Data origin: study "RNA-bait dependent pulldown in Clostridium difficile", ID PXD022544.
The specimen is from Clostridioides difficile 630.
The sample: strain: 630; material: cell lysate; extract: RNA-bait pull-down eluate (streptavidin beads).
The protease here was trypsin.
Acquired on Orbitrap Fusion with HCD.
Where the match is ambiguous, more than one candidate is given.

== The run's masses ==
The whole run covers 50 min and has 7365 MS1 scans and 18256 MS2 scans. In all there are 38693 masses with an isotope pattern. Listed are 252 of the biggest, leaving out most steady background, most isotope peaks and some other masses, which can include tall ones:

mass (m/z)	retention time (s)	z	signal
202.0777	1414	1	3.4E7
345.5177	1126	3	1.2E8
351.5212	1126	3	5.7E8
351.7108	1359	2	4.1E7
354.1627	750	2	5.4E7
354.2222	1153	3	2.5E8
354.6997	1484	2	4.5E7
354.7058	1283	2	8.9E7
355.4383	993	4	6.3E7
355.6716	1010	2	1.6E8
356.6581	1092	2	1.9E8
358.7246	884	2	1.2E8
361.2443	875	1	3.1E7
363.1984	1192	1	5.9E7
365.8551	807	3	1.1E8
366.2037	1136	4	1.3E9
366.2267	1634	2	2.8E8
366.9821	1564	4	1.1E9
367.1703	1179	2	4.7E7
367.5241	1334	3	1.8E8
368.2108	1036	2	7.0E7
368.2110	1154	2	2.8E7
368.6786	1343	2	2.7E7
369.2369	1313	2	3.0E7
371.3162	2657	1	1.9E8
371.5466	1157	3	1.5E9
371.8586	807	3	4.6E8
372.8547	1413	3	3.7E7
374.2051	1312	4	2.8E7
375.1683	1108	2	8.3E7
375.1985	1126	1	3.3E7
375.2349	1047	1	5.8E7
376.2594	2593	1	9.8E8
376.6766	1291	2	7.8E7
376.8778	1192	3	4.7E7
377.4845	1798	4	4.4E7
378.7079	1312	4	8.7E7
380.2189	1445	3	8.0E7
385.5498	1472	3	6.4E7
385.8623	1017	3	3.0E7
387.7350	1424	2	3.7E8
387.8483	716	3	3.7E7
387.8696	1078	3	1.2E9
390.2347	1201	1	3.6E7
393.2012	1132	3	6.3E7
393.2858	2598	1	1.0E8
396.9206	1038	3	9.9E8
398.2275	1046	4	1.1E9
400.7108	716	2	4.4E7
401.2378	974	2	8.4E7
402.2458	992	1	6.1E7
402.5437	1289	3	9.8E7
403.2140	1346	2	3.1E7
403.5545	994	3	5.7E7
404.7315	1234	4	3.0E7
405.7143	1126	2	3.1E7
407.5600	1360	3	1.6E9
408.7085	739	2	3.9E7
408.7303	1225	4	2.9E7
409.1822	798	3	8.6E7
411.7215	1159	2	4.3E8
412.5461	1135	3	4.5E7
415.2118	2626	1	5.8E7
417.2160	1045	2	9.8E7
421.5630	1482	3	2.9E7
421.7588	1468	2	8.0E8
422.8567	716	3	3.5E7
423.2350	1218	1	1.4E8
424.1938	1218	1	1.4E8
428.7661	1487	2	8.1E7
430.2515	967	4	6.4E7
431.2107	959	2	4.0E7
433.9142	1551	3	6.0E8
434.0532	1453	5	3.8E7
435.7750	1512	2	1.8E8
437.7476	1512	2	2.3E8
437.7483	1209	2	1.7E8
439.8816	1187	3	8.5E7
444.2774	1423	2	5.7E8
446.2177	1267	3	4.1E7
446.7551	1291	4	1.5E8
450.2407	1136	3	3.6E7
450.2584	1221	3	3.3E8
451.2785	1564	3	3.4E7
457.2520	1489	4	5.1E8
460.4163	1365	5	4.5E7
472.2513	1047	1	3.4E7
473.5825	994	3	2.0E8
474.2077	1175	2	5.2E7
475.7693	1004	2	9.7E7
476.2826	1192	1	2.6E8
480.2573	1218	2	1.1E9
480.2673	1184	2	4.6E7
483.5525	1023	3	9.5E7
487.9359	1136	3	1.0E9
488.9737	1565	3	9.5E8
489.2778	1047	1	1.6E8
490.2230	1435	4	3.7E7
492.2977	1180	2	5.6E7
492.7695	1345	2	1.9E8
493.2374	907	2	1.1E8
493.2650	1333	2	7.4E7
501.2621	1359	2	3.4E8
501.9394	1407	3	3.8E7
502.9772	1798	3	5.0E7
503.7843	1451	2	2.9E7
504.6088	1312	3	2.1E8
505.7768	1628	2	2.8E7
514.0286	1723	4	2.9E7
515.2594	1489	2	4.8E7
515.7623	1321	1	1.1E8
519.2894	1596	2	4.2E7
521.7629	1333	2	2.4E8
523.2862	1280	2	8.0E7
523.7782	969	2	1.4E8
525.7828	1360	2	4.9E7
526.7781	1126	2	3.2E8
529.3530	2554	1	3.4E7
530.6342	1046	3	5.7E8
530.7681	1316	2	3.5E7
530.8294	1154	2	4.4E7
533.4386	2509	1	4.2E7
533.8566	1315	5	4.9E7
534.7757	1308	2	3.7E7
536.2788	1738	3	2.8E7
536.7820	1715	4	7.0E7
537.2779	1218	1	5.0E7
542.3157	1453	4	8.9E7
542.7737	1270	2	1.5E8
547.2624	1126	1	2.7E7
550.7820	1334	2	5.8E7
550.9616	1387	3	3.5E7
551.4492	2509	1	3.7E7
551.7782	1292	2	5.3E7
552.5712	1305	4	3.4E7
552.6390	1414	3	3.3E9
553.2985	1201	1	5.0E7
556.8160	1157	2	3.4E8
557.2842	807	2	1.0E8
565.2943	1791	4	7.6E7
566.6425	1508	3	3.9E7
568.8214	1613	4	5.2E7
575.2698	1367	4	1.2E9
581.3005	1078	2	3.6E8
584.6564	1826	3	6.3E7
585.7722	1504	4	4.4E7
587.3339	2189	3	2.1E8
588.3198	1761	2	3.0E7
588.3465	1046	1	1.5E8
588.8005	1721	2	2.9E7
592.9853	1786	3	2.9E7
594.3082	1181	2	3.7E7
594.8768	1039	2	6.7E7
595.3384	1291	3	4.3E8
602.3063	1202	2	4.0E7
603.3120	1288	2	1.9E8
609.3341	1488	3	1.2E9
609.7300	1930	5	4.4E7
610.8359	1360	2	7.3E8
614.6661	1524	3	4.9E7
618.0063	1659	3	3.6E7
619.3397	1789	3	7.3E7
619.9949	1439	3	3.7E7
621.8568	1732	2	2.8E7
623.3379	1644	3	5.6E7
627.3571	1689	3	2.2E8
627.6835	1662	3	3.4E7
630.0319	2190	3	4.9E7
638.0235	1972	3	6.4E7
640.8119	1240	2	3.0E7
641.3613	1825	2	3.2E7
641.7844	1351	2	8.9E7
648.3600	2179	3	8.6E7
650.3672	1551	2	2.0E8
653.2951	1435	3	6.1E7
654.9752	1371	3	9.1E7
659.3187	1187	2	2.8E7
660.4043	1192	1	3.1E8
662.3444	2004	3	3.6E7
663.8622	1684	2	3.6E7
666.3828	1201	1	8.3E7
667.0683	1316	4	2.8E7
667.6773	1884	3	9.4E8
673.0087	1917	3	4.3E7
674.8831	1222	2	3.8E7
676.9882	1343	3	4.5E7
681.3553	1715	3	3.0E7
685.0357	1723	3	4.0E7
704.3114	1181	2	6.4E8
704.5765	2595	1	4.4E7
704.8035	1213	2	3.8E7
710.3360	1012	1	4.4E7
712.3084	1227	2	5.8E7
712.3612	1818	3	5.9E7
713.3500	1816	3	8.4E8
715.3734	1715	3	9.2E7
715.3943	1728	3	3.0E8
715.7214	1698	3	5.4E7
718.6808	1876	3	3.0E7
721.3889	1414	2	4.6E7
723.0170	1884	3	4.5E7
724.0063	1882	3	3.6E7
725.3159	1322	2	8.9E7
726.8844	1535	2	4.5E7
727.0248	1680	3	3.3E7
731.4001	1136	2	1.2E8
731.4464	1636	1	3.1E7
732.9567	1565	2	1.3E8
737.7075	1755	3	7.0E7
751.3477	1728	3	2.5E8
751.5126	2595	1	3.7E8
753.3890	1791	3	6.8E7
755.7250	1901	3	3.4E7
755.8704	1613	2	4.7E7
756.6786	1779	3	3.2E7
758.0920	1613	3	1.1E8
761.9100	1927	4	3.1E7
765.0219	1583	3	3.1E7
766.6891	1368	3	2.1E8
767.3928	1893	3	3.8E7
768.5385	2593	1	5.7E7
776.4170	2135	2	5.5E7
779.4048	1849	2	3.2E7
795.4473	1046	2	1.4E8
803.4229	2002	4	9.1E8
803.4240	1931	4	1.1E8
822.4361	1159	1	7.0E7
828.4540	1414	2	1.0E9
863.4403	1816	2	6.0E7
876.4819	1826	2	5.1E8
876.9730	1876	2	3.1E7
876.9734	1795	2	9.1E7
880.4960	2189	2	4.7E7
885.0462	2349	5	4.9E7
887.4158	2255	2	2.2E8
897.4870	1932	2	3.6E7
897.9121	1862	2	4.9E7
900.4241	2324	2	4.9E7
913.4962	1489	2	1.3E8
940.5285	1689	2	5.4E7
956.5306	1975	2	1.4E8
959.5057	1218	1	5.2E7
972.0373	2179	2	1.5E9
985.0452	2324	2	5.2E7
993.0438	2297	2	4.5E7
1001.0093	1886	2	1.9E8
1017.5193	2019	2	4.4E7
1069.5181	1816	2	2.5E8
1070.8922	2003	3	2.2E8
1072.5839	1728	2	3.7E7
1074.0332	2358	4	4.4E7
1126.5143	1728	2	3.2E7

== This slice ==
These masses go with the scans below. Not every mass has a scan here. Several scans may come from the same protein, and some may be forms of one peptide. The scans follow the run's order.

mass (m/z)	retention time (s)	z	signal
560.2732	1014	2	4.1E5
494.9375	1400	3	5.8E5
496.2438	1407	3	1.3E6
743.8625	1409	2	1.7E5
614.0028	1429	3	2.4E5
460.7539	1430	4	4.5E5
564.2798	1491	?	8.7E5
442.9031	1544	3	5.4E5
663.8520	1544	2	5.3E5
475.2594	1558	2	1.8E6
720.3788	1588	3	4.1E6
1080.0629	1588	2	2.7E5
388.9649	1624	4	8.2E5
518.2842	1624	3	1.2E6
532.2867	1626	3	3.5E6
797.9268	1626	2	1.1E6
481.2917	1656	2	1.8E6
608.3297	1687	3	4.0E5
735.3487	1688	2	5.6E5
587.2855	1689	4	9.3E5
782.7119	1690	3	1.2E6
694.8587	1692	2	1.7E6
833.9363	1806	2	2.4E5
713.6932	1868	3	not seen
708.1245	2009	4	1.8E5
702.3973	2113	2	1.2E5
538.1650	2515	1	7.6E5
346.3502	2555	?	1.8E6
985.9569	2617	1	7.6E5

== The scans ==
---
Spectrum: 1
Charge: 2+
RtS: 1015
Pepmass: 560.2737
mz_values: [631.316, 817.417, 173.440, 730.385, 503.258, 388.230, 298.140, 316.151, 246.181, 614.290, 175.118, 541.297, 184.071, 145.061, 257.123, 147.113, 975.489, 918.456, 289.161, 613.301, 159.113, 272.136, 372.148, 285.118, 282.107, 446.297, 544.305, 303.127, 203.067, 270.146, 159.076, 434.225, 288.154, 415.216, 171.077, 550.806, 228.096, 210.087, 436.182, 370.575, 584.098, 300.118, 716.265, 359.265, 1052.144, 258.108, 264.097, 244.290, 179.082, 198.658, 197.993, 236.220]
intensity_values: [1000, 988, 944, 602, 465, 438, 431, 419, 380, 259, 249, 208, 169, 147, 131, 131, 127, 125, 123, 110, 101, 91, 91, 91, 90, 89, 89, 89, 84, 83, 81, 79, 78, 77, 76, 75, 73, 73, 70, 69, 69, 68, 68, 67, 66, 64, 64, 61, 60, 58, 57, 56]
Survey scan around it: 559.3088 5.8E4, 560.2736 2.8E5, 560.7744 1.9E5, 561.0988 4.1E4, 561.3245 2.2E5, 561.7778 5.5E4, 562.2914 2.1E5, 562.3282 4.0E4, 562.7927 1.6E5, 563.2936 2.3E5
Labelled peaks: y1 = 175.118 | y2 = 289.161 | y3 = 388.230 | y4 = 503.258 | y5 = 631.316 | y6 = 730.385 | y7 = 817.417 | y8 = 918.456 | y9 = 975.489 | b2 = 145.061 | b4 = 303.127 | y2-NH3 = 272.136 | y5-H2O = 613.301 | y5-NH3 = 614.290 | b3-H2O = 184.071 | b4-H2O = 285.118 | b5-H2O = 372.148 | internal-GT = 159.076 | internal-TSV-H2O = 270.146 | internal-TSV = 288.154
Best candidate: GSGTSVQDVNR
Certainty: secure, 99%
Other contenders: -
Protein: Signal recognition particle protein (ffh, Q18BB4)

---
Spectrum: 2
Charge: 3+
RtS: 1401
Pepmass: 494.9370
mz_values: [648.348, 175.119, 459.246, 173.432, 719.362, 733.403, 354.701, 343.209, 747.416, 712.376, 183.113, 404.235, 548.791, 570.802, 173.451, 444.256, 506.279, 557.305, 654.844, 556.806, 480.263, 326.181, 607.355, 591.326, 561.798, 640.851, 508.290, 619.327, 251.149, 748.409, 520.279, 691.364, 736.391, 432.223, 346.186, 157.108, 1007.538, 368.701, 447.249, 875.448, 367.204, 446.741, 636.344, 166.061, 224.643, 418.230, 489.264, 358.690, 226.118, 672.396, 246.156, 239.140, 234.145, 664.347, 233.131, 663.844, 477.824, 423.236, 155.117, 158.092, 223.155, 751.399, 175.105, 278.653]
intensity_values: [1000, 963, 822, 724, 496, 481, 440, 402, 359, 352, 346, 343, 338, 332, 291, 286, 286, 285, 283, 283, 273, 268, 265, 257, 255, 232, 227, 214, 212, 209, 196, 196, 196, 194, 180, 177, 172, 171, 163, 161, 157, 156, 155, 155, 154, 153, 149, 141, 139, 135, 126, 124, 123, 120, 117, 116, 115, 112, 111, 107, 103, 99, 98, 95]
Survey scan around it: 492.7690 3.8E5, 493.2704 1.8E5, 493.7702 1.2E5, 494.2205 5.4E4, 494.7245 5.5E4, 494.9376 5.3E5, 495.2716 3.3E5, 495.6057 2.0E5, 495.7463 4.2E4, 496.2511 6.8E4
Labelled peaks: y1 = 175.119 | y2 = 246.156 | y3 = 343.209 | y4 = 444.256 | y5 = 591.326 | y6 = 648.348 | y7 = 747.416 | y9 = 1007.538 | y11 2+ = 663.844 | b2 2+ = 157.108 | b5 = 736.391 | b5 2+ = 368.701 | b6 2+ = 418.230 | b7 2+ = 446.741 | b8 2+ = 520.279 | b9 2+ = 570.802 | b10 2+ = 619.327 | b11 2+ = 654.844 | y1-NH3 = 158.092 | y3-NH3 = 326.181 | b3-NH3 = 459.246 | b4-NH3 2+ = 278.653 | b5-NH3 = 719.362 | b7-NH3 = 875.448 | b9-H2O 2+ = 561.798 | p-NH3 3+ = 489.264 | y11 2+ isotope = 664.347
Best candidate: RRYPYVGFTPAR
Certainty: secure, 99%
Other contenders: -
Protein: ABC-type transport system, ATP-binding protein (CD630_20680, Q188D7)

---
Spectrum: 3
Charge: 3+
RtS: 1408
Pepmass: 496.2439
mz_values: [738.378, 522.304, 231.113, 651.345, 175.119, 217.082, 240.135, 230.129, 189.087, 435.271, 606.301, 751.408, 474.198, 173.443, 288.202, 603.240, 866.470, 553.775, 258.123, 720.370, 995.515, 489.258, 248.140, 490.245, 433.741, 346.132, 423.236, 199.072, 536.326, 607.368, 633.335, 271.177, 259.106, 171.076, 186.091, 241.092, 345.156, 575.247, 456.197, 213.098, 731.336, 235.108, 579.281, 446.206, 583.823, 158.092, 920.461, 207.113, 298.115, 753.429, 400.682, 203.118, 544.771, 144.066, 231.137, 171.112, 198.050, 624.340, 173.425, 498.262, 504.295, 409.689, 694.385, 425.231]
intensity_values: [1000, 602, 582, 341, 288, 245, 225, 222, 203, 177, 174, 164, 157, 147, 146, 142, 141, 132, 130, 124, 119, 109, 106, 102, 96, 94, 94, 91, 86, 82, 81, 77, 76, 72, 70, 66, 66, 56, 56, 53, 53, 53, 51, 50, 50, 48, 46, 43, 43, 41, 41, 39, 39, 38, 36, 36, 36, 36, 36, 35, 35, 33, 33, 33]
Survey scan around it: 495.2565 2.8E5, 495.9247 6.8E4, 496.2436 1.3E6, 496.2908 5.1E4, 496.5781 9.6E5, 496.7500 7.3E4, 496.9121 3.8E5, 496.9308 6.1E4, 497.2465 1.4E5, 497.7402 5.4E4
Labelled peaks: y1 = 175.119 | y2 = 288.202 | y3 = 435.271 | y4 = 522.304 | y5 = 651.345 | y6 = 738.378 | y7 = 866.470 | y7 2+ = 433.741 | y8 = 995.515 | y8 2+ = 498.262 | y10 2+ = 606.301 | y1-NH3 = 158.092 | y2-NH3 = 271.177 | y4-H2O = 504.295 | y5-H2O = 633.335 | y6-H2O = 720.370 | y7-NH3 2+ = 425.231 | y8-H2O 2+ = 489.258 | y9-H2O 2+ = 553.775 | b2-H2O = 258.123 | b2-NH3 = 259.106 | b3-H2O = 345.156 | b4-H2O = 474.198 | b5-H2O = 603.240 | b6-H2O = 731.336 | b7-H2O 2+ = 409.689 | a2 = 248.140 | p-H2O 3+ = 490.245 | internal-SE-CO = 189.087 | internal-SE-H2O = 199.072 | internal-FS-CO = 207.113 | internal-SE = 217.082 | internal-FS = 235.108
Best candidate: QFSEEKSESFIR
Certainty: secure, 99%
Other contenders: -
Protein: ABC-type transport system, ATP-binding protein (CD630_20680, Q188D7)

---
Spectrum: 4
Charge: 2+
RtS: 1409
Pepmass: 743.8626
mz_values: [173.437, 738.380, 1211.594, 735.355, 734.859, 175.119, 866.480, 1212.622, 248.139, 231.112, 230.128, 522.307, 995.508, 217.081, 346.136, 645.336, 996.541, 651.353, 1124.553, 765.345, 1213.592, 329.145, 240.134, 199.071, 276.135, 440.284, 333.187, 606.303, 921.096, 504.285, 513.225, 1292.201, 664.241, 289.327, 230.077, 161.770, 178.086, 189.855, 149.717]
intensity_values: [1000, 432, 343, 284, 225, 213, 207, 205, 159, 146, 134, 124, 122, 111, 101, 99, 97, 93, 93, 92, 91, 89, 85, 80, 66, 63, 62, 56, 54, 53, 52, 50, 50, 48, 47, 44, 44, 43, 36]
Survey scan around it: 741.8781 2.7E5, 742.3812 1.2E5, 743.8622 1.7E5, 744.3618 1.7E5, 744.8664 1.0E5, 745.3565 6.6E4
Same neutral mass as scan 3, at another charge and at about the same time. Recurring here: that scan's y1, y4, y5, y6, y7, y8 and y10 2+.
Labelled peaks: y1 = 175.119 | y4 = 522.307 | y5 = 651.353 | y6 = 738.380 | y7 = 866.480 | y8 = 995.508 | y9 = 1124.553 | y10 = 1211.594 | y10 2+ = 606.303 | b2 = 276.135 | y4-H2O = 504.285 | b3-NH3 = 346.136 | a2 = 248.139 | p-H2O 2+ = 734.859 | p-NH3 2+ = 735.355 | internal-SE-H2O = 199.071 | internal-SE = 217.081
Best candidate: QFSEEKSESFIR
Certainty: secure, 99%
Other contenders: -
Protein: ABC-type transport system, ATP-binding protein (CD630_20680, Q188D7)

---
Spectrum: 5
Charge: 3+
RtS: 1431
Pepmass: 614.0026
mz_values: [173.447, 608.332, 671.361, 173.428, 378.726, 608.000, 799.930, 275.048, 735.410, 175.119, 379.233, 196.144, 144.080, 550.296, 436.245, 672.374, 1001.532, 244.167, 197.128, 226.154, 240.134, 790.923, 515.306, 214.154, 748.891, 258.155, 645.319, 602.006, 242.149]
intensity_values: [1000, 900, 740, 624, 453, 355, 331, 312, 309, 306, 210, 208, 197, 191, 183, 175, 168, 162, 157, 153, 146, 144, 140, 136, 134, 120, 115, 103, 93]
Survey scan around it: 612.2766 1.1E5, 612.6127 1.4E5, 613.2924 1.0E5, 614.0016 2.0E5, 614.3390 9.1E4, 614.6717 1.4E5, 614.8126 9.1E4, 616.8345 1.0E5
Labelled peaks: y1 = 175.119 | y4 = 515.306 | y4 2+ = 258.155 | y6 2+ = 378.726 | y7 2+ = 436.245 | y9 2+ = 550.296 | y11 2+ = 671.361 | y12 2+ = 735.410 | y13 2+ = 799.930 | b2 = 242.149 | y13-H2O 2+ = 790.923 | a2 = 214.154 | p-H2O 3+ = 608.000 | p-NH3 3+ = 608.332
Best candidate: QLEKLEVEDIQPSRR
Certainty: secure, 99%
Other contenders: -
Protein: ABC-type transport system, ATP-binding protein (CD630_20680, Q188D7)

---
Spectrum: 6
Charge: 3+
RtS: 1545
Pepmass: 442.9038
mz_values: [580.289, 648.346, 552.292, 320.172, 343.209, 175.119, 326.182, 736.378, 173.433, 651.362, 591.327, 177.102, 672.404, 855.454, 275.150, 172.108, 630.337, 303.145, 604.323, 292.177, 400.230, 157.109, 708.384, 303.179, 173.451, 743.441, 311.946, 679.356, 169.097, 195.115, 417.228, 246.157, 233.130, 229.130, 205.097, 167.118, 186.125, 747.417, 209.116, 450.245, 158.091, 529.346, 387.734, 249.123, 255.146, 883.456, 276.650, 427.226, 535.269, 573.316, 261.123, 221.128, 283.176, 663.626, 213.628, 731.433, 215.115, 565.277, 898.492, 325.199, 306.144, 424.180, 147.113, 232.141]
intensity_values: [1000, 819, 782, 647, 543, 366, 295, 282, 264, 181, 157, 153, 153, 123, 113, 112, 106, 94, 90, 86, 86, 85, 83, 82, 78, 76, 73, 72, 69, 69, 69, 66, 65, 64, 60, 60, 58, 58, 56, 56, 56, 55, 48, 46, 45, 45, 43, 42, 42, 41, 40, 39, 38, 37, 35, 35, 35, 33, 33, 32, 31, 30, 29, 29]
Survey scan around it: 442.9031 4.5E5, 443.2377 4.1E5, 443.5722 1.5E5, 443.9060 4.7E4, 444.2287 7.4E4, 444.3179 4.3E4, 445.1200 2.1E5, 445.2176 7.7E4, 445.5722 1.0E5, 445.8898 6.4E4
Compared with scan 2, this peptide measures about 156.10 Da lighter. The peaks in common include scan 2's y1, y2, y3, y5, y6 and y7. Moved by the same mass: scan 2's b5 to 580.289 (b4 here).
Labelled peaks: y1 = 175.119 | y2 = 246.157 | y3 = 343.209 | y3 2+ = 172.108 | y5 = 591.327 | y6 = 648.346 | y7 = 747.417 | b2 = 320.172 | b3 = 417.228 | b3 2+ = 209.116 | b4 = 580.289 | b5 = 679.356 | b6 = 736.378 | y1-H2O = 157.109 | y1-NH3 = 158.091 | y2-NH3 = 229.130 | y3-H2O = 325.199 | y3-NH3 = 326.182 | y4-NH3 = 427.226 | y4-H2O 2+ = 213.628 | y5-H2O = 573.316 | y6-H2O = 630.337 | b2-NH3 = 303.145 | a2 = 292.177 | a4 = 552.292 | a5 = 651.362 | a6 = 708.384 | internal-PA = 169.097 | internal-GF-CO = 177.102 | internal-GF = 205.097 | internal-FT-CO = 221.128 | internal-YP-CO = 233.130 | internal-FT = 249.123 | internal-YP = 261.123 | internal-GFT = 306.144
Best candidate: RYPYVGFTPAR
Certainty: secure, 99%
Other contenders: -
Protein: ABC-type transport system, ATP-binding protein (CD630_20680, Q188D7)

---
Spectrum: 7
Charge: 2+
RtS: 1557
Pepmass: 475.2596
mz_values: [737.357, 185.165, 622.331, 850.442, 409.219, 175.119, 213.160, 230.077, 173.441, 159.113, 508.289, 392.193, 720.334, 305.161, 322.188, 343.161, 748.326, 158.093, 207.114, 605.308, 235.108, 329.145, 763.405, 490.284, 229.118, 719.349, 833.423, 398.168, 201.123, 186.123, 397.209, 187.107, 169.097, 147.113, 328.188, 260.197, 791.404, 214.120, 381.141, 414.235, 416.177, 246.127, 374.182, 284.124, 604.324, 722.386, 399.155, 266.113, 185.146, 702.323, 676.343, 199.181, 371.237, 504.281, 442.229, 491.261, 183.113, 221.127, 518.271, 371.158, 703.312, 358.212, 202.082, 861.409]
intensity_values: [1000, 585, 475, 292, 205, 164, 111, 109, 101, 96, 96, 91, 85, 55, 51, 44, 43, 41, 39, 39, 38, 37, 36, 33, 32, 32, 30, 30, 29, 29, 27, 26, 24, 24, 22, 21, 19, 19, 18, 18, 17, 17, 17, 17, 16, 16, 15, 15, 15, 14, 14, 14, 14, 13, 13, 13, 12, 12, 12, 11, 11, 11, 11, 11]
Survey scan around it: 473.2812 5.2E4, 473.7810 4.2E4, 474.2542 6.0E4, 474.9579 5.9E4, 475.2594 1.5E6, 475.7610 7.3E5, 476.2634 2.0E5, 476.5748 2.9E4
Labelled peaks: y1 = 175.119 | y2 = 322.188 | y3 = 409.219 | y4 = 508.289 | y5 = 622.331 | y6 = 737.357 | y7 = 850.442 | b2 = 213.160 | b3 = 328.188 | b4 = 442.229 | y1-NH3 = 158.093 | y2-NH3 = 305.161 | y3-NH3 = 392.193 | y4-NH3 = 491.261 | y5-H2O = 604.324 | y5-NH3 = 605.308 | y6-H2O = 719.349 | y6-NH3 = 720.334 | y7-NH3 = 833.423 | a2 = 185.165 | a4 = 414.235 | internal-VS-CO = 159.113 | internal-VS-H2O = 169.097 | internal-NV-CO = 186.123 | internal-VS = 187.107 | internal-LD-CO = 201.123 | internal-DN-CO = 202.082 | internal-SF-CO = 207.114 | internal-NV = 214.120 | internal-LD = 229.118 | internal-DN = 230.077 | internal-SF = 235.108 | internal-DNV = 329.145 | internal-LDN = 343.161 | internal-DNVS = 416.177
Best candidate: VLDNVSFR
Certainty: secure, 99%
Other contenders: -
Protein: ABC-type transport system, ATP-binding protein (CD630_20680, Q188D7)

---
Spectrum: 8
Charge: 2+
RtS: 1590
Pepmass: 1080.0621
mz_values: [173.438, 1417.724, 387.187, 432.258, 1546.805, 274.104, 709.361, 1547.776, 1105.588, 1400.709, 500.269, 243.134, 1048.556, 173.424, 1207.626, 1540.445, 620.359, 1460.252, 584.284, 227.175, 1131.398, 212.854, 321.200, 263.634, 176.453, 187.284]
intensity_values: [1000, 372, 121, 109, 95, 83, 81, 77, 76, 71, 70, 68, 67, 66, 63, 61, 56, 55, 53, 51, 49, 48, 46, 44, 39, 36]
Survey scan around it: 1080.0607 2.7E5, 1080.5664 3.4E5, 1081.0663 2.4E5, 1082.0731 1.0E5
Labelled peaks: y3 = 432.258 | y9 = 1048.556 | y10 = 1105.588 | y13 = 1417.724 | y13 2+ = 709.361 | b2 = 227.175 | b5 = 500.269 | y13-NH3 = 1400.709 | internal-SGE = 274.104 | internal-LSGE = 387.187
Best candidate: ILSGEIEPNTGSISITDKER
Certainty: probable, 90%
Other contenders: -
Protein: ABC-type transport system, ATP-binding protein (CD630_20680, Q188D7)

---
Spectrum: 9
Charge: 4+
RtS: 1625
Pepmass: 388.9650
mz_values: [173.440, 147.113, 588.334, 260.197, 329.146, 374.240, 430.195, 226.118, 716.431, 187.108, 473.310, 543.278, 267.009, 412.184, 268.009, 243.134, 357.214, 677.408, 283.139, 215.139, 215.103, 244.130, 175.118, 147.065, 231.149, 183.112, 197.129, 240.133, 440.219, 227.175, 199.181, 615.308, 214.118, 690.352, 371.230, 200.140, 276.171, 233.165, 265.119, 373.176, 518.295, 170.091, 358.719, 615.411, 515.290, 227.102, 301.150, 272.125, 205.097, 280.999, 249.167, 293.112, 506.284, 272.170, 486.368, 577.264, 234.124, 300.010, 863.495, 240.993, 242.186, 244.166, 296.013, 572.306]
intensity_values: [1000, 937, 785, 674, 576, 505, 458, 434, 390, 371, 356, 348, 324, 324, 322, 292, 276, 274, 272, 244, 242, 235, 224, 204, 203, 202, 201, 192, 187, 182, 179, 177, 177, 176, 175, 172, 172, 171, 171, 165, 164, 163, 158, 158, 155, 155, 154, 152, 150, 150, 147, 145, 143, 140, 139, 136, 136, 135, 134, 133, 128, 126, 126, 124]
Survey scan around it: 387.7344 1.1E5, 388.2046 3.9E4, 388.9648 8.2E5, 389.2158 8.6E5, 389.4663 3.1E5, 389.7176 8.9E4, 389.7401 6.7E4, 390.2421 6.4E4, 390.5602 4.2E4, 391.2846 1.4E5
Labelled peaks: y1 = 147.113 | y2 = 260.197 | y3 = 374.240 | y4 = 473.310 | y5 = 588.334 | y6 = 716.431 | y6 2+ = 358.719 | y7 = 863.495 | b2 = 205.097 | b5 = 577.264 | b6 = 690.352 | y2-H2O = 242.186 | y3-NH3 = 357.214 | internal-GDK = 301.150 | internal-DVN = 329.146 | internal-KEL = 371.230 | internal-GDKE = 430.195 | internal-KELF = 518.295
Best candidate: FGDKELFKDVNLK
Certainty: secure, 99%
Other contenders: -
Protein: ABC-type transport system, ATP-binding protein (CD630_20680, Q188D7)

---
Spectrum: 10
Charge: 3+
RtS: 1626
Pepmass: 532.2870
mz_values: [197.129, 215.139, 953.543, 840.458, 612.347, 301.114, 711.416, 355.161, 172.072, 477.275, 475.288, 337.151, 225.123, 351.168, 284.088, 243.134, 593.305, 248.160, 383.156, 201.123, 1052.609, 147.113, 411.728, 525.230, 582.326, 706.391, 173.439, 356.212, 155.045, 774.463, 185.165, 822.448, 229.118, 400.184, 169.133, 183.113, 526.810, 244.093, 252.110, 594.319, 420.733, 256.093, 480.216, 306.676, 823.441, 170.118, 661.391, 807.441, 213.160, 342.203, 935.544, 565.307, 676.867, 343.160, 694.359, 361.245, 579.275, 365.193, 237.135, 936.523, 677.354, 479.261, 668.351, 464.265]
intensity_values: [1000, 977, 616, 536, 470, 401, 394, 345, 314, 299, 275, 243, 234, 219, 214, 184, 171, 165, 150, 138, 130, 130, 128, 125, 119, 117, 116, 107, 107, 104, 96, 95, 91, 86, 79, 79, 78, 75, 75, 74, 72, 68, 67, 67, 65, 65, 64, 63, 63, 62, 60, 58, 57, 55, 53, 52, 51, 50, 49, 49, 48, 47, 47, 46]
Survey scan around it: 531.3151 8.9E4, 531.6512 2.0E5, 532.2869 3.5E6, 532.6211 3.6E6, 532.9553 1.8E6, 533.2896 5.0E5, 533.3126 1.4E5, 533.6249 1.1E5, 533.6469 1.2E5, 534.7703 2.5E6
Labelled peaks: y1 = 147.113 | y2 = 248.160 | y3 = 361.245 | y4 = 475.288 | y5 = 612.347 | y5 2+ = 306.676 | y6 = 711.416 | y6 2+ = 356.212 | y7 = 840.458 | y7 2+ = 420.733 | y8 = 953.543 | y8 2+ = 477.275 | y9 = 1052.609 | y9 2+ = 526.810 | y12 2+ = 676.867 | b2 = 243.134 | y7-H2O = 822.448 | y7-H2O 2+ = 411.728 | y8-NH3 = 936.523 | y10-H2O 2+ = 582.326 | y12-NH3 2+ = 668.351 | b2-H2O = 225.123 | b5-H2O = 525.230 | a2 = 215.139 | internal-GN = 172.072 | internal-VL-CO = 185.165 | internal-EV-CO = 201.123 | internal-VL = 213.160 | internal-EV = 229.118 | internal-VH = 237.135 | internal-NE = 244.093 | internal-HN = 252.110 | internal-GNE = 301.114 | internal-EVL = 342.203 | internal-NEV = 343.160 | internal-HNL = 365.193 | internal-GNEV = 400.184 | internal-VHNL = 464.265 | internal-LEVH = 479.261
Best candidate: EIGNEVLEVHNLTK
Certainty: secure, 99%
Other contenders: -
Protein: ABC-type transport system, ATP-binding protein (CD630_20680, Q188D7)

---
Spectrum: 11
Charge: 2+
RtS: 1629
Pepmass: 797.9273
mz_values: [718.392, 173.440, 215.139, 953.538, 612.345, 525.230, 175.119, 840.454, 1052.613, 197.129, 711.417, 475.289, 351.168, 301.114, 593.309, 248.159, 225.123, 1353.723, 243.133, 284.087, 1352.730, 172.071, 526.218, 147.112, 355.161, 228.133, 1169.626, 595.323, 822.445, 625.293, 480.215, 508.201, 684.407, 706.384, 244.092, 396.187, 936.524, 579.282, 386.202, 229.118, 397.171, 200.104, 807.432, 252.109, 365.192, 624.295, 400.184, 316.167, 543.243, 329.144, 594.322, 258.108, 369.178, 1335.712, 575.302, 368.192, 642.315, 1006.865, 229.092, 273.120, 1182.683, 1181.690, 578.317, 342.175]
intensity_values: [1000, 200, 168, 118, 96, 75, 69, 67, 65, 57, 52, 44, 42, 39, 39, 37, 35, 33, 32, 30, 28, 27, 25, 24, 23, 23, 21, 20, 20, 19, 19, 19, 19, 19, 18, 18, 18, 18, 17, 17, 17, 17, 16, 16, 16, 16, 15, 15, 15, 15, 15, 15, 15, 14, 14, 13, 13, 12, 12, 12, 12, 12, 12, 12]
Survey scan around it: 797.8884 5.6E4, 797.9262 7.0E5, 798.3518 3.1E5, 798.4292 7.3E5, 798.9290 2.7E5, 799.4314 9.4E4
The same neutral mass as scan 10, at another charge and at about the same time. The peaks in common include scan 10's y1, y2, y4, y5, y6, y7, y8 and y9.
Labelled peaks: y1 = 147.112 | y2 = 248.159 | y4 = 475.289 | y5 = 612.345 | y6 = 711.417 | y7 = 840.454 | y8 = 953.538 | y9 = 1052.613 | y12 = 1352.730 | b2 = 243.133 | b5 = 543.243 | b6 = 642.315 | y5-NH3 = 595.323 | y7-H2O = 822.445 | y8-NH3 = 936.524 | y12-NH3 = 1335.712 | b2-H2O = 225.123 | b4-H2O = 396.187 | b4-NH3 = 397.171 | b5-H2O = 525.230 | b5-NH3 = 526.218 | b6-H2O = 624.295 | b6-NH3 = 625.293 | a2 = 215.139 | internal-GNE = 301.114 | internal-HNL = 365.192 | internal-GNEV = 400.184 | y12 isotope = 1353.723
Best candidate: EIGNEVLEVHNLTK
Certainty: secure, 99%
Other contenders: -
Protein: ABC-type transport system, ATP-binding protein (CD630_20680, Q188D7)

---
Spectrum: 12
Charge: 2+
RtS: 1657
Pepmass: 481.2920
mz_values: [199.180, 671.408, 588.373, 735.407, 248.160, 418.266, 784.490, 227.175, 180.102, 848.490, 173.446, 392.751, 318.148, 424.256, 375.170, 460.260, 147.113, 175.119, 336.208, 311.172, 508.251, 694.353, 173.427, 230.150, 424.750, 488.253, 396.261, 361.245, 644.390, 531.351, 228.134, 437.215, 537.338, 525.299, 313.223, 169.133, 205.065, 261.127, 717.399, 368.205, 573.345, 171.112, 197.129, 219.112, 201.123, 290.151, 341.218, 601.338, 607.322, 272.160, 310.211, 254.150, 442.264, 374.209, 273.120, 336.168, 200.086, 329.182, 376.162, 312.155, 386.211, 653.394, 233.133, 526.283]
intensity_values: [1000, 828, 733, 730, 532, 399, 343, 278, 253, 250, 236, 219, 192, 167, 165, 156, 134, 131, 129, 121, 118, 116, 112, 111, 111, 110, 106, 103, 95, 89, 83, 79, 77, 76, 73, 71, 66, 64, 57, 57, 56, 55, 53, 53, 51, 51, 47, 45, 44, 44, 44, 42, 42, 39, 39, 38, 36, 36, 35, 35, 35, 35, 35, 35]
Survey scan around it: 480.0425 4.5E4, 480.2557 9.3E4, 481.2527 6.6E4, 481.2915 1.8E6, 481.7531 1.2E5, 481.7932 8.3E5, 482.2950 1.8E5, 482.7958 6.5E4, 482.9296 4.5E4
Labelled peaks: y1 = 147.113 | y2 = 248.160 | y3 = 361.245 | y4 = 418.266 | y5 = 531.351 | y6 = 588.373 | y7 = 735.407 | y7 2+ = 368.205 | y8 = 848.490 | y8 2+ = 424.750 | b2 = 227.175 | b3 = 374.209 | b6 = 601.338 | y2-H2O = 230.150 | y4-NH3 2+ = 201.123 | y7-CH4SO = 671.408 | y7-H2O = 717.399 | y7-CH4SO 2+ = 336.208 | y8-CH4SO = 784.490 | y8-CH4SO 2+ = 392.751 | b3-CH4SO = 310.211 | b6-CH4SO = 537.338 | a2 = 199.180 | a6 = 573.345 | internal-GL = 171.112 | internal-M[+15.9949]G = 205.065 | internal-GLG = 228.134 | internal-LM[+15.9949]-CO = 233.133 | internal-GIT-H2O = 254.150 | internal-LM[+15.9949] = 261.127 | internal-GIT = 272.160 | internal-LM[+15.9949]G = 318.148 | internal-GLGI = 341.218 | internal-M[+15.9949]GLG = 375.170
Best candidate: ILM[+15.9949]GLGITK
Certainty: secure, 99%
Other contenders: -
Protein: ABC-type transport system, ATP-binding protein (CD630_20680, Q188D7)

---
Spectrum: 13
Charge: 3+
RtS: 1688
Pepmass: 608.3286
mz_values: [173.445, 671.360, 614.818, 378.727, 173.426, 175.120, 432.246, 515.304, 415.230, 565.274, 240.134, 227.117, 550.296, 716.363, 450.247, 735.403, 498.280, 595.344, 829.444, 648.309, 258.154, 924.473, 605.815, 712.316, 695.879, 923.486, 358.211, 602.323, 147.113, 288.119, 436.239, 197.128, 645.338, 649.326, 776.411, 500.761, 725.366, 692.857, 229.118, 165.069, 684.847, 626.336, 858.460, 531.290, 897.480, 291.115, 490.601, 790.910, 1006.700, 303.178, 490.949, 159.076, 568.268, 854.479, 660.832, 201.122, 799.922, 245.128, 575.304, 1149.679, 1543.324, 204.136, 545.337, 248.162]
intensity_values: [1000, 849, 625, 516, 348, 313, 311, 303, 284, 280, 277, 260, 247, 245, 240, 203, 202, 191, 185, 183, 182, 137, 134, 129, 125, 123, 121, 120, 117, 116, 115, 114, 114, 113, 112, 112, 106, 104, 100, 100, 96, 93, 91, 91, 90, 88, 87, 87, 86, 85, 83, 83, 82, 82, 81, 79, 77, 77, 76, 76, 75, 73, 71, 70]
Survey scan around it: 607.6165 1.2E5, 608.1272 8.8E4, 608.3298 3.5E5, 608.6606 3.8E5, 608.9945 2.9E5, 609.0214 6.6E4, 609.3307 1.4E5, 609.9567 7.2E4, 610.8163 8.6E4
Compared with scan 5, this peptide measures about 17.02 Da lighter. Recurring here: scan 5's y4, y4 2+, y6 2+, y7 2+, y9 2+, y11 2+, y12 2+ and y13 2+.
Labelled peaks: y1 = 175.120 | y4 = 515.304 | y4 2+ = 258.154 | y6 2+ = 378.727 | y7 2+ = 436.239 | y8 2+ = 500.761 | y9 2+ = 550.296 | y10 2+ = 614.818 | y11 2+ = 671.360 | y12 2+ = 735.403 | y13 2+ = 799.922 | b5 = 595.344 | y4-NH3 = 498.280 | y5-NH3 = 626.336 | y10-H2O 2+ = 605.815 | y13-H2O 2+ = 790.910 | a2 = 197.128 | p-H2O 3+ = 602.323
Best candidate: [-17.0265]-QLEKLEVEDIQPSRR
Certainty: secure, 99%
Other contenders: -
Protein: ABC-type transport system, ATP-binding protein (CD630_20680, Q188D7)

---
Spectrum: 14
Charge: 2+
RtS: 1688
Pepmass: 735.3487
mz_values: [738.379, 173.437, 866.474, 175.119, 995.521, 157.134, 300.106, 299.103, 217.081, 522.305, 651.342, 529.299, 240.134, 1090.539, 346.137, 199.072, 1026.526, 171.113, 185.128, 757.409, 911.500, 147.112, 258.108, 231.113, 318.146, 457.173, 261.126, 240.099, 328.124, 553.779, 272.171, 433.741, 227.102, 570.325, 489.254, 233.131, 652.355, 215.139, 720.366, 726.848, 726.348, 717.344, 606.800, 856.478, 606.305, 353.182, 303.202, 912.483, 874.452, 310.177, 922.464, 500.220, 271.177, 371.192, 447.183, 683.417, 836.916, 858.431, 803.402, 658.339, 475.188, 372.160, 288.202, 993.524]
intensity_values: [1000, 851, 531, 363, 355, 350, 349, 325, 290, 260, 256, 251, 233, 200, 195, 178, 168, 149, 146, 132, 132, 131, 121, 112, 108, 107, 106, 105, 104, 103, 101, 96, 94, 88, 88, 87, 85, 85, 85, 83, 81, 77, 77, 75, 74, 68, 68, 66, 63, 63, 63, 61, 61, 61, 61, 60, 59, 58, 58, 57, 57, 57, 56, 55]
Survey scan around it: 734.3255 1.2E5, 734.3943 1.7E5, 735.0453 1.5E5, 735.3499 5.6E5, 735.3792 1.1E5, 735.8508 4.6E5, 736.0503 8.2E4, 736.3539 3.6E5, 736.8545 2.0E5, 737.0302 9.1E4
Relative to scan 3, the neutral mass is about 17.03 Da lighter. The peaks in common include that scan's y2, y4, y5, y6, y7, y7 2+, y8 and y10 2+.
Labelled peaks: y1 = 175.119 | y2 = 288.202 | y4 = 522.305 | y5 = 651.342 | y6 = 738.379 | y7 = 866.474 | y7 2+ = 433.741 | y8 = 995.521 | y10 2+ = 606.305 | b3 = 346.137 | b4 = 475.188 | y2-NH3 = 271.177 | y6-H2O = 720.366 | y8-H2O 2+ = 489.254 | y9-H2O 2+ = 553.779 | b3-H2O = 328.124 | b4-H2O = 457.173 | a2 = 231.113 | a3 = 318.146 | p-H2O 2+ = 726.348 | p-NH3 2+ = 726.848 | internal-SE-H2O = 199.072 | internal-SE = 217.081
Best candidate: [-17.0265]-QFSEEKSESFIR
Certainty: secure, 99%
Other contenders: -
Protein: ABC-type transport system, ATP-binding protein (CD630_20680, Q188D7)

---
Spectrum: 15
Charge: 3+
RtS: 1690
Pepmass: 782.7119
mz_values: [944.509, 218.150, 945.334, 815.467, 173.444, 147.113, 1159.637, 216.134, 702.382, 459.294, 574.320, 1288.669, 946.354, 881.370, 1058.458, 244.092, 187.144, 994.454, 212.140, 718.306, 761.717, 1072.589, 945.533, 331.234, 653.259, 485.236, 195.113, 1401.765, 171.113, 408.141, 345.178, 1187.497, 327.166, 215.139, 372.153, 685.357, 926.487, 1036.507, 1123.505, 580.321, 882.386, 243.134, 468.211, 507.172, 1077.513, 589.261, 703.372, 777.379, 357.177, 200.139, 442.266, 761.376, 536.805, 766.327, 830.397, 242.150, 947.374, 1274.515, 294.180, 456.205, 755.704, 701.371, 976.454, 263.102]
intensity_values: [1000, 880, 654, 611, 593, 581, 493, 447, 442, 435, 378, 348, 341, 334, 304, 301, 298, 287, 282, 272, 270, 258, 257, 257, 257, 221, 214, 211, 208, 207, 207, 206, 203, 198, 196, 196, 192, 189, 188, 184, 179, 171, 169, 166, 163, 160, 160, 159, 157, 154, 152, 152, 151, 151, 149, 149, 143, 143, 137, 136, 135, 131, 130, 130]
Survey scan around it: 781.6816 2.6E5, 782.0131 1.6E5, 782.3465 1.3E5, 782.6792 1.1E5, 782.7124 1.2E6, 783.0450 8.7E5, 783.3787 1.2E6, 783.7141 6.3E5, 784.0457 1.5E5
Labelled peaks: y1 = 147.113 | y2 = 218.150 | y3 = 331.234 | y4 = 459.294 | y5 = 574.320 | y6 = 702.382 | y7 = 815.467 | y8 = 944.509 | y9 = 1072.589 | y9 2+ = 536.805 | y10 = 1159.637 | y10 2+ = 580.321 | y11 = 1288.669 | y12 = 1401.765 | y12 2+ = 701.371 | b5 = 653.259 | b8 = 1058.458 | b9 = 1187.497 | b10 = 1274.515 | b12 2+ = 766.327 | y2-H2O = 200.139 | y4-NH3 = 442.266 | y6-NH3 = 685.357 | y8-H2O = 926.487 | b2-CH4SO = 212.140 | b3-CH4SO = 327.166 | b5-CH4SO = 589.261 | b6-CH4SO = 718.306 | b7-CH4SO = 881.370 | b8-CH4SO = 994.454 | p-CH4SO 3+ = 761.376 | internal-LE-CO = 215.139 | internal-SK = 216.134 | internal-IQ = 242.150 | internal-LE = 243.134 | internal-QD = 244.092 | internal-DF = 263.102 | internal-ESK = 345.178 | internal-IQD = 357.177 | internal-QDQ = 372.153 | internal-DEY = 408.141 | internal-IQDQ = 485.236 | internal-DFDE = 507.172 | p-CH4SO 3+ isotope = 761.717
Best candidate: KM[+15.9949]DFDEYLESKEIQDQLAK
Certainty: secure, 99%
Other contenders: -
Protein: ABC-type transport system, ATP-binding protein (CD630_20680, Q188D7)

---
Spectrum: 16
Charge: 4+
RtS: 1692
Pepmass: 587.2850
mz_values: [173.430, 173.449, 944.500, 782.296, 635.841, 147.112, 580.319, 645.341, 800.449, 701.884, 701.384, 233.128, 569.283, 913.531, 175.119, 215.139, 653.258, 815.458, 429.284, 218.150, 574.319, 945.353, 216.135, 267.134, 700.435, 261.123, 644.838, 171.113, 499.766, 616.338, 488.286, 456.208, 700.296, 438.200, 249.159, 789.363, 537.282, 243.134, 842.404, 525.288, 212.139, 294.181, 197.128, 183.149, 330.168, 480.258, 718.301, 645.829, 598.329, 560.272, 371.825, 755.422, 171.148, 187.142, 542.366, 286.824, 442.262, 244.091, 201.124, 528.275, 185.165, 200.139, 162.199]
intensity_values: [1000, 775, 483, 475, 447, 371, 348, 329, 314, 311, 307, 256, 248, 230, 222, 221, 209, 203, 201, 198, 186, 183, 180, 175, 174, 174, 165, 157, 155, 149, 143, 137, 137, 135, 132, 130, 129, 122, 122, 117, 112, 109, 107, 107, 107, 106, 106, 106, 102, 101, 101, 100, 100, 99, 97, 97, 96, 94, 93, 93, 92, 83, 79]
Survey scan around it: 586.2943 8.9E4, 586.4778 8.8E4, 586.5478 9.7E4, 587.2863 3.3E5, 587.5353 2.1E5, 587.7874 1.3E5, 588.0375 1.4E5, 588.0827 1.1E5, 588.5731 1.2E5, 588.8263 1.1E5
Same neutral mass as scan 15, at another charge and at about the same time. Shared peaks include scan 15's b5, y1, y2, y5, y7, y8, y10 2+ and y12 2+.
Labelled peaks: y1 = 147.112 | y2 = 218.150 | y5 = 574.319 | y7 = 815.458 | y8 = 944.500 | y10 2+ = 580.319 | y11 2+ = 644.838 | y12 2+ = 701.384 | b5 = 653.258 | b6 = 782.296 | b7 = 945.353 | y2-H2O = 200.139 | y2-NH3 = 201.124 | y4-NH3 = 442.262 | y11-H2O 2+ = 635.841 | b2-CH4SO = 212.139 | b6-CH4SO = 718.301 | y12 2+ isotope = 701.884
Best candidate: KM[+15.9949]DFDEYLESKEIQDQLAK
Certainty: secure, 99%
Other contenders: -
Protein: ABC-type transport system, ATP-binding protein (CD630_20680, Q188D7)

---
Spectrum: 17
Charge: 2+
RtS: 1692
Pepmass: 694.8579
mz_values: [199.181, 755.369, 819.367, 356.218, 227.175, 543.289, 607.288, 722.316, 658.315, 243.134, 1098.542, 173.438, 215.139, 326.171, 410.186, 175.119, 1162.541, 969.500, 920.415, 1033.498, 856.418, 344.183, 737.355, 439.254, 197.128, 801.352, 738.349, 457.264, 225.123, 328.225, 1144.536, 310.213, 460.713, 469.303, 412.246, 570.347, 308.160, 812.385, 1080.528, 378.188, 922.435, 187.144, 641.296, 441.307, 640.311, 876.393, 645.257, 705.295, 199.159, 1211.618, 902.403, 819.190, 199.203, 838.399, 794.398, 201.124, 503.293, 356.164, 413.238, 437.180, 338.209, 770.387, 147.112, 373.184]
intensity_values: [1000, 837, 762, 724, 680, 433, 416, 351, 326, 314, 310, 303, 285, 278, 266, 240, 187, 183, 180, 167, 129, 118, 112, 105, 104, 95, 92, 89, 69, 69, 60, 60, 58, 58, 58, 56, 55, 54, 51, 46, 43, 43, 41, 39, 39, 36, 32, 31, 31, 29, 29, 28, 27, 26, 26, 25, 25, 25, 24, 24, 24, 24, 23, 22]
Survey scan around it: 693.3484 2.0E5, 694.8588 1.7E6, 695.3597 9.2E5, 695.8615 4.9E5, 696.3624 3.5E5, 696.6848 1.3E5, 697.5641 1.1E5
Labelled peaks: y1 = 175.119 | y3 = 437.180 | y5 = 607.288 | y6 = 722.316 | y7 = 819.367 | y7 2+ = 410.186 | y8 = 920.415 | y8 2+ = 460.713 | y9 = 1033.498 | y10 = 1162.541 | b2 = 227.175 | b3 = 356.218 | b4 = 469.303 | b5 = 570.347 | y3-CH4SO = 373.184 | y5-CH4SO = 543.289 | y6-CH4SO = 658.315 | y7-CH4SO = 755.369 | y7-H2O = 801.352 | y7-CH4SO 2+ = 378.188 | y8-CH4SO = 856.418 | y8-H2O = 902.403 | y9-CH4SO = 969.500 | y10-CH4SO = 1098.542 | y10-H2O = 1144.536 | b3-H2O = 338.209 | a2 = 199.181 | a3 = 328.225 | a4 = 441.307 | internal-IT-CO = 187.144 | internal-IT-H2O = 197.128 | internal-IT = 215.139 | internal-IE-H2O = 225.123 | internal-IE = 243.134 | internal-EIT-H2O = 326.171 | internal-EIT = 344.183 | internal-IEIT = 457.264 | internal-PN[+0.9840]GIM[+15.9949]D = 645.257
Best candidate: IIEITPN[+0.9840]GIM[+15.9949]DR
Certainty: secure, 99%
Other contenders: -
Protein: ABC-type transport system, ATP-binding protein (CD630_20680, Q188D7)

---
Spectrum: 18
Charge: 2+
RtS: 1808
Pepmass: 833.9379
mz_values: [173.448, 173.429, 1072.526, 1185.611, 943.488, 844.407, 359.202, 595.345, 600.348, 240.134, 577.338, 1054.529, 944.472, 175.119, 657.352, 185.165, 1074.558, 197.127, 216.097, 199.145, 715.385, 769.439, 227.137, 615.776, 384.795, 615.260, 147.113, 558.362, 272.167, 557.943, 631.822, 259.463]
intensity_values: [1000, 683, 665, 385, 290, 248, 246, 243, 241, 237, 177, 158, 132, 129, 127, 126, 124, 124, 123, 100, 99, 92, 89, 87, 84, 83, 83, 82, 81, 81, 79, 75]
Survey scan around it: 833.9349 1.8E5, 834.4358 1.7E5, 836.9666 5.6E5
Compared with scan 13, this peptide measures about 156.10 Da lighter. The peaks in common include that scan's b5 and y1. Moved by the same mass, divided by the ion's charge: that scan's y4 to 359.202 (y3 here), y12 2+ to 657.352 (y11 2+ here).
Labelled peaks: y1 = 175.119 | y3 = 359.202 | y5 = 600.348 | y6 = 715.385 | y7 = 844.407 | y8 = 943.488 | y9 = 1072.526 | y10 = 1185.611 | y11 2+ = 657.352 | b5 = 595.345 | y9-H2O = 1054.529 | b5-H2O = 577.338 | a2 = 197.127
Best candidate: [-17.0265]-QLEKLEVEDIQPSR
Certainty: secure, 99%
Other contenders: -
Protein: ABC-type transport system, ATP-binding protein (CD630_20680, Q188D7)

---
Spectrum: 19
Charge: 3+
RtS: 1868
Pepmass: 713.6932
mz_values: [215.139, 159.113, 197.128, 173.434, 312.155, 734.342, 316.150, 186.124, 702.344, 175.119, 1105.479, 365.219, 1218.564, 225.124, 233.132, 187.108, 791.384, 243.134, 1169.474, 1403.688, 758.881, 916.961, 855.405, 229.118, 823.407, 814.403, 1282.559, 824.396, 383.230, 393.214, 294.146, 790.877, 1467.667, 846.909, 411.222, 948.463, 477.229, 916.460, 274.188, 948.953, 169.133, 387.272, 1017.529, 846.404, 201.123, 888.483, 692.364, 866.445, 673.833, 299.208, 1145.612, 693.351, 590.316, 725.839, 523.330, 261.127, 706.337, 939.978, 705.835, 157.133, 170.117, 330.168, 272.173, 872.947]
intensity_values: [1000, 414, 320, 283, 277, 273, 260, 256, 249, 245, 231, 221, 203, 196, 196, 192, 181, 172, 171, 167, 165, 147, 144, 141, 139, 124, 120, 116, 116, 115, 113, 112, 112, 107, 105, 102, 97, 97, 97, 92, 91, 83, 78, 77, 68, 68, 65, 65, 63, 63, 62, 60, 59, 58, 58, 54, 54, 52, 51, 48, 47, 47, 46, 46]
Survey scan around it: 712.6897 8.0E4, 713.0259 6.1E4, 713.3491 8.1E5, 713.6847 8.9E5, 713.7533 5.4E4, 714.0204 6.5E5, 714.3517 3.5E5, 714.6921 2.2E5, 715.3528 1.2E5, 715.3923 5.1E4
Labelled peaks: y5 = 477.229 | y6 = 590.316 | y9 = 888.483 | y10 = 1017.529 | y11 = 1145.612 | y17 2+ = 866.445 | y18 2+ = 939.978 | b2 = 261.127 | b13 2+ = 725.839 | y3-NH3 = 316.150 | y16-NH3 2+ = 814.403 | b2-CH4SO = 197.128 | b15-NH3 2+ = 823.407 | a2 = 233.132 | p-CH4SO 3+ = 692.364
Best candidate: M[+15.9949]LFSGEEALKEAQVISGGEK
Certainty: probable, 90%
Other contenders: -
Protein: ABC-type transport system, ATP-binding protein (CD630_20680, Q188D7)

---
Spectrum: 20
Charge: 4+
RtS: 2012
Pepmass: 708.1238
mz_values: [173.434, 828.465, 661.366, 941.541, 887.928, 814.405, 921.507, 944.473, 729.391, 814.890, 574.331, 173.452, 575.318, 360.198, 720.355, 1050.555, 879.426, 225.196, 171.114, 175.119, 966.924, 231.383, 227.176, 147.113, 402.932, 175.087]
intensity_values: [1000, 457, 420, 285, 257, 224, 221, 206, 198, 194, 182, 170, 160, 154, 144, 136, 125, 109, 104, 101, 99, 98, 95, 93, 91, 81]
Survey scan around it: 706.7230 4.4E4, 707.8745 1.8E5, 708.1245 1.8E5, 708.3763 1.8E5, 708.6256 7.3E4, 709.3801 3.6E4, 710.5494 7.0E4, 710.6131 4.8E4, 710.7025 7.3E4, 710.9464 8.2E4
Labelled peaks: y1 = 175.119 | y3 = 360.198 | y5 = 574.331 | y6 = 661.366 | y8 = 921.507 | y9 = 1050.555 | y12 2+ = 720.355 | y14 2+ = 814.405 | y15 2+ = 887.928 | y16 2+ = 944.473 | b2 = 171.114 | b5 = 575.318 | b7 = 729.391 | b8 = 828.465 | b9 = 941.541 | y15-NH3 2+ = 879.426 | internal-LL = 227.176
Best candidate: GLEKFPGVLLFTSHDHEFISTIANR via the M+1 peak
Certainty: secure, 99%
Other contenders: -
Protein: ABC-type transport system, ATP-binding protein (CD630_20680, Q188D7)

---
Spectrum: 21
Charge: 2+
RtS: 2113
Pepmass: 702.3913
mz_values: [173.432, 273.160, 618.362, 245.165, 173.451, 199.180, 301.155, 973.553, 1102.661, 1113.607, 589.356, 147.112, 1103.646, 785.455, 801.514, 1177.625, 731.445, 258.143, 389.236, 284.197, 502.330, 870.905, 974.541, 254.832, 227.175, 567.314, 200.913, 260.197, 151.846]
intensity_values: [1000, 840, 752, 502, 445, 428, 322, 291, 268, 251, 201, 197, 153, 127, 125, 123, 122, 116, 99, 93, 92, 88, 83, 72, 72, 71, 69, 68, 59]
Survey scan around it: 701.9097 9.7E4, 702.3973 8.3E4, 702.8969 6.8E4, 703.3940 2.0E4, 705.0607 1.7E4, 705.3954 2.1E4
Labelled peaks: y1 = 147.112 | y3 = 389.236 | y4 = 502.330 | y5 = 589.356 | y7 = 801.514 | y9 = 973.553 | y11 = 1177.625 | b2 = 227.175 | b3 = 284.197 | y2-H2O = 258.143 | a2 = 199.180
Best candidate: ILGM[+15.9949]GDVLSLIEK
Certainty: probable, 90%
Other contenders: -
Protein: Signal recognition particle protein (ffh, Q18BB4)

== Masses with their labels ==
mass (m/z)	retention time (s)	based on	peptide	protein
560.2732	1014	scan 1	GSGTSVQDVNR	ffh
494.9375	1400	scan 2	RRYPYVGFTPAR	ABC-type transport system, ATP-binding protein (Q188D7)
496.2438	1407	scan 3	QFSEEKSESFIR	ABC-type transport system, ATP-binding protein (Q188D7)
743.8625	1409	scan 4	QFSEEKSESFIR	ABC-type transport system, ATP-binding protein (Q188D7)
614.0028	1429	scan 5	QLEKLEVEDIQPSRR	ABC-type transport system, ATP-binding protein (Q188D7)
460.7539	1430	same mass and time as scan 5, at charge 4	QLEKLEVEDIQPSRR	ABC-type transport system, ATP-binding protein (Q188D7)
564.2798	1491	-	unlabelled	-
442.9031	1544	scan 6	RYPYVGFTPAR	ABC-type transport system, ATP-binding protein (Q188D7)
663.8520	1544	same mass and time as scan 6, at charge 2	RYPYVGFTPAR	ABC-type transport system, ATP-binding protein (Q188D7)
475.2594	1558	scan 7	VLDNVSFR	ABC-type transport system, ATP-binding protein (Q188D7)
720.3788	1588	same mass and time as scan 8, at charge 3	ILSGEIEPNTGSISITDKER	ABC-type transport system, ATP-binding protein (Q188D7)
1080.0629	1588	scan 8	ILSGEIEPNTGSISITDKER	ABC-type transport system, ATP-binding protein (Q188D7)
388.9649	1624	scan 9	FGDKELFKDVNLK	ABC-type transport system, ATP-binding protein (Q188D7)
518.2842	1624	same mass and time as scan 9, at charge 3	FGDKELFKDVNLK	ABC-type transport system, ATP-binding protein (Q188D7)
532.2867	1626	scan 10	EIGNEVLEVHNLTK	ABC-type transport system, ATP-binding protein (Q188D7)
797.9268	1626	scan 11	EIGNEVLEVHNLTK	ABC-type transport system, ATP-binding protein (Q188D7)
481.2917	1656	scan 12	ILM[+15.9949]GLGITK	ABC-type transport system, ATP-binding protein (Q188D7)
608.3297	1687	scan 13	[-17.0265]-QLEKLEVEDIQPSRR	ABC-type transport system, ATP-binding protein (Q188D7)
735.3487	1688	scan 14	[-17.0265]-QFSEEKSESFIR	ABC-type transport system, ATP-binding protein (Q188D7)
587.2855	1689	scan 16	KM[+15.9949]DFDEYLESKEIQDQLAK	ABC-type transport system, ATP-binding protein (Q188D7)
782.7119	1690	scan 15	KM[+15.9949]DFDEYLESKEIQDQLAK	ABC-type transport system, ATP-binding protein (Q188D7)
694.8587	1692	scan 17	IIEITPN[+0.9840]GIM[+15.9949]DR	ABC-type transport system, ATP-binding protein (Q188D7)
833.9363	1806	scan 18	[-17.0265]-QLEKLEVEDIQPSR	ABC-type transport system, ATP-binding protein (Q188D7)
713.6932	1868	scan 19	M[+15.9949]LFSGEEALKEAQVISGGEK	ABC-type transport system, ATP-binding protein (Q188D7)
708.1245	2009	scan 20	GLEKFPGVLLFTSHDHEFISTIANR via the M+1 peak	ABC-type transport system, ATP-binding protein (Q188D7)
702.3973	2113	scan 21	ILGM[+15.9949]GDVLSLIEK	ffh
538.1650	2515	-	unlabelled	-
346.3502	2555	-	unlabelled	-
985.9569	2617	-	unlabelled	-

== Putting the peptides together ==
- Scans 1 and 21: 2 peptides of Signal recognition particle protein (ffh, Q18BB4). These scans cover residues 294-306 and 405-415 of its 450 residues.
- Scans 2, 3, 4, 5, 6, 7, 8, 9, 10, 11, 12, 13, 14, 15, 16, 17, 18, 19 and 20: 14 peptides of ABC-type transport system, ATP-binding protein (CD630_20680, Q188D7). These scans cover residues 11-23, 46-65, 138-146, 289-328, 335-342, 408-419, 425-444 and 480-535 of its 541 residues.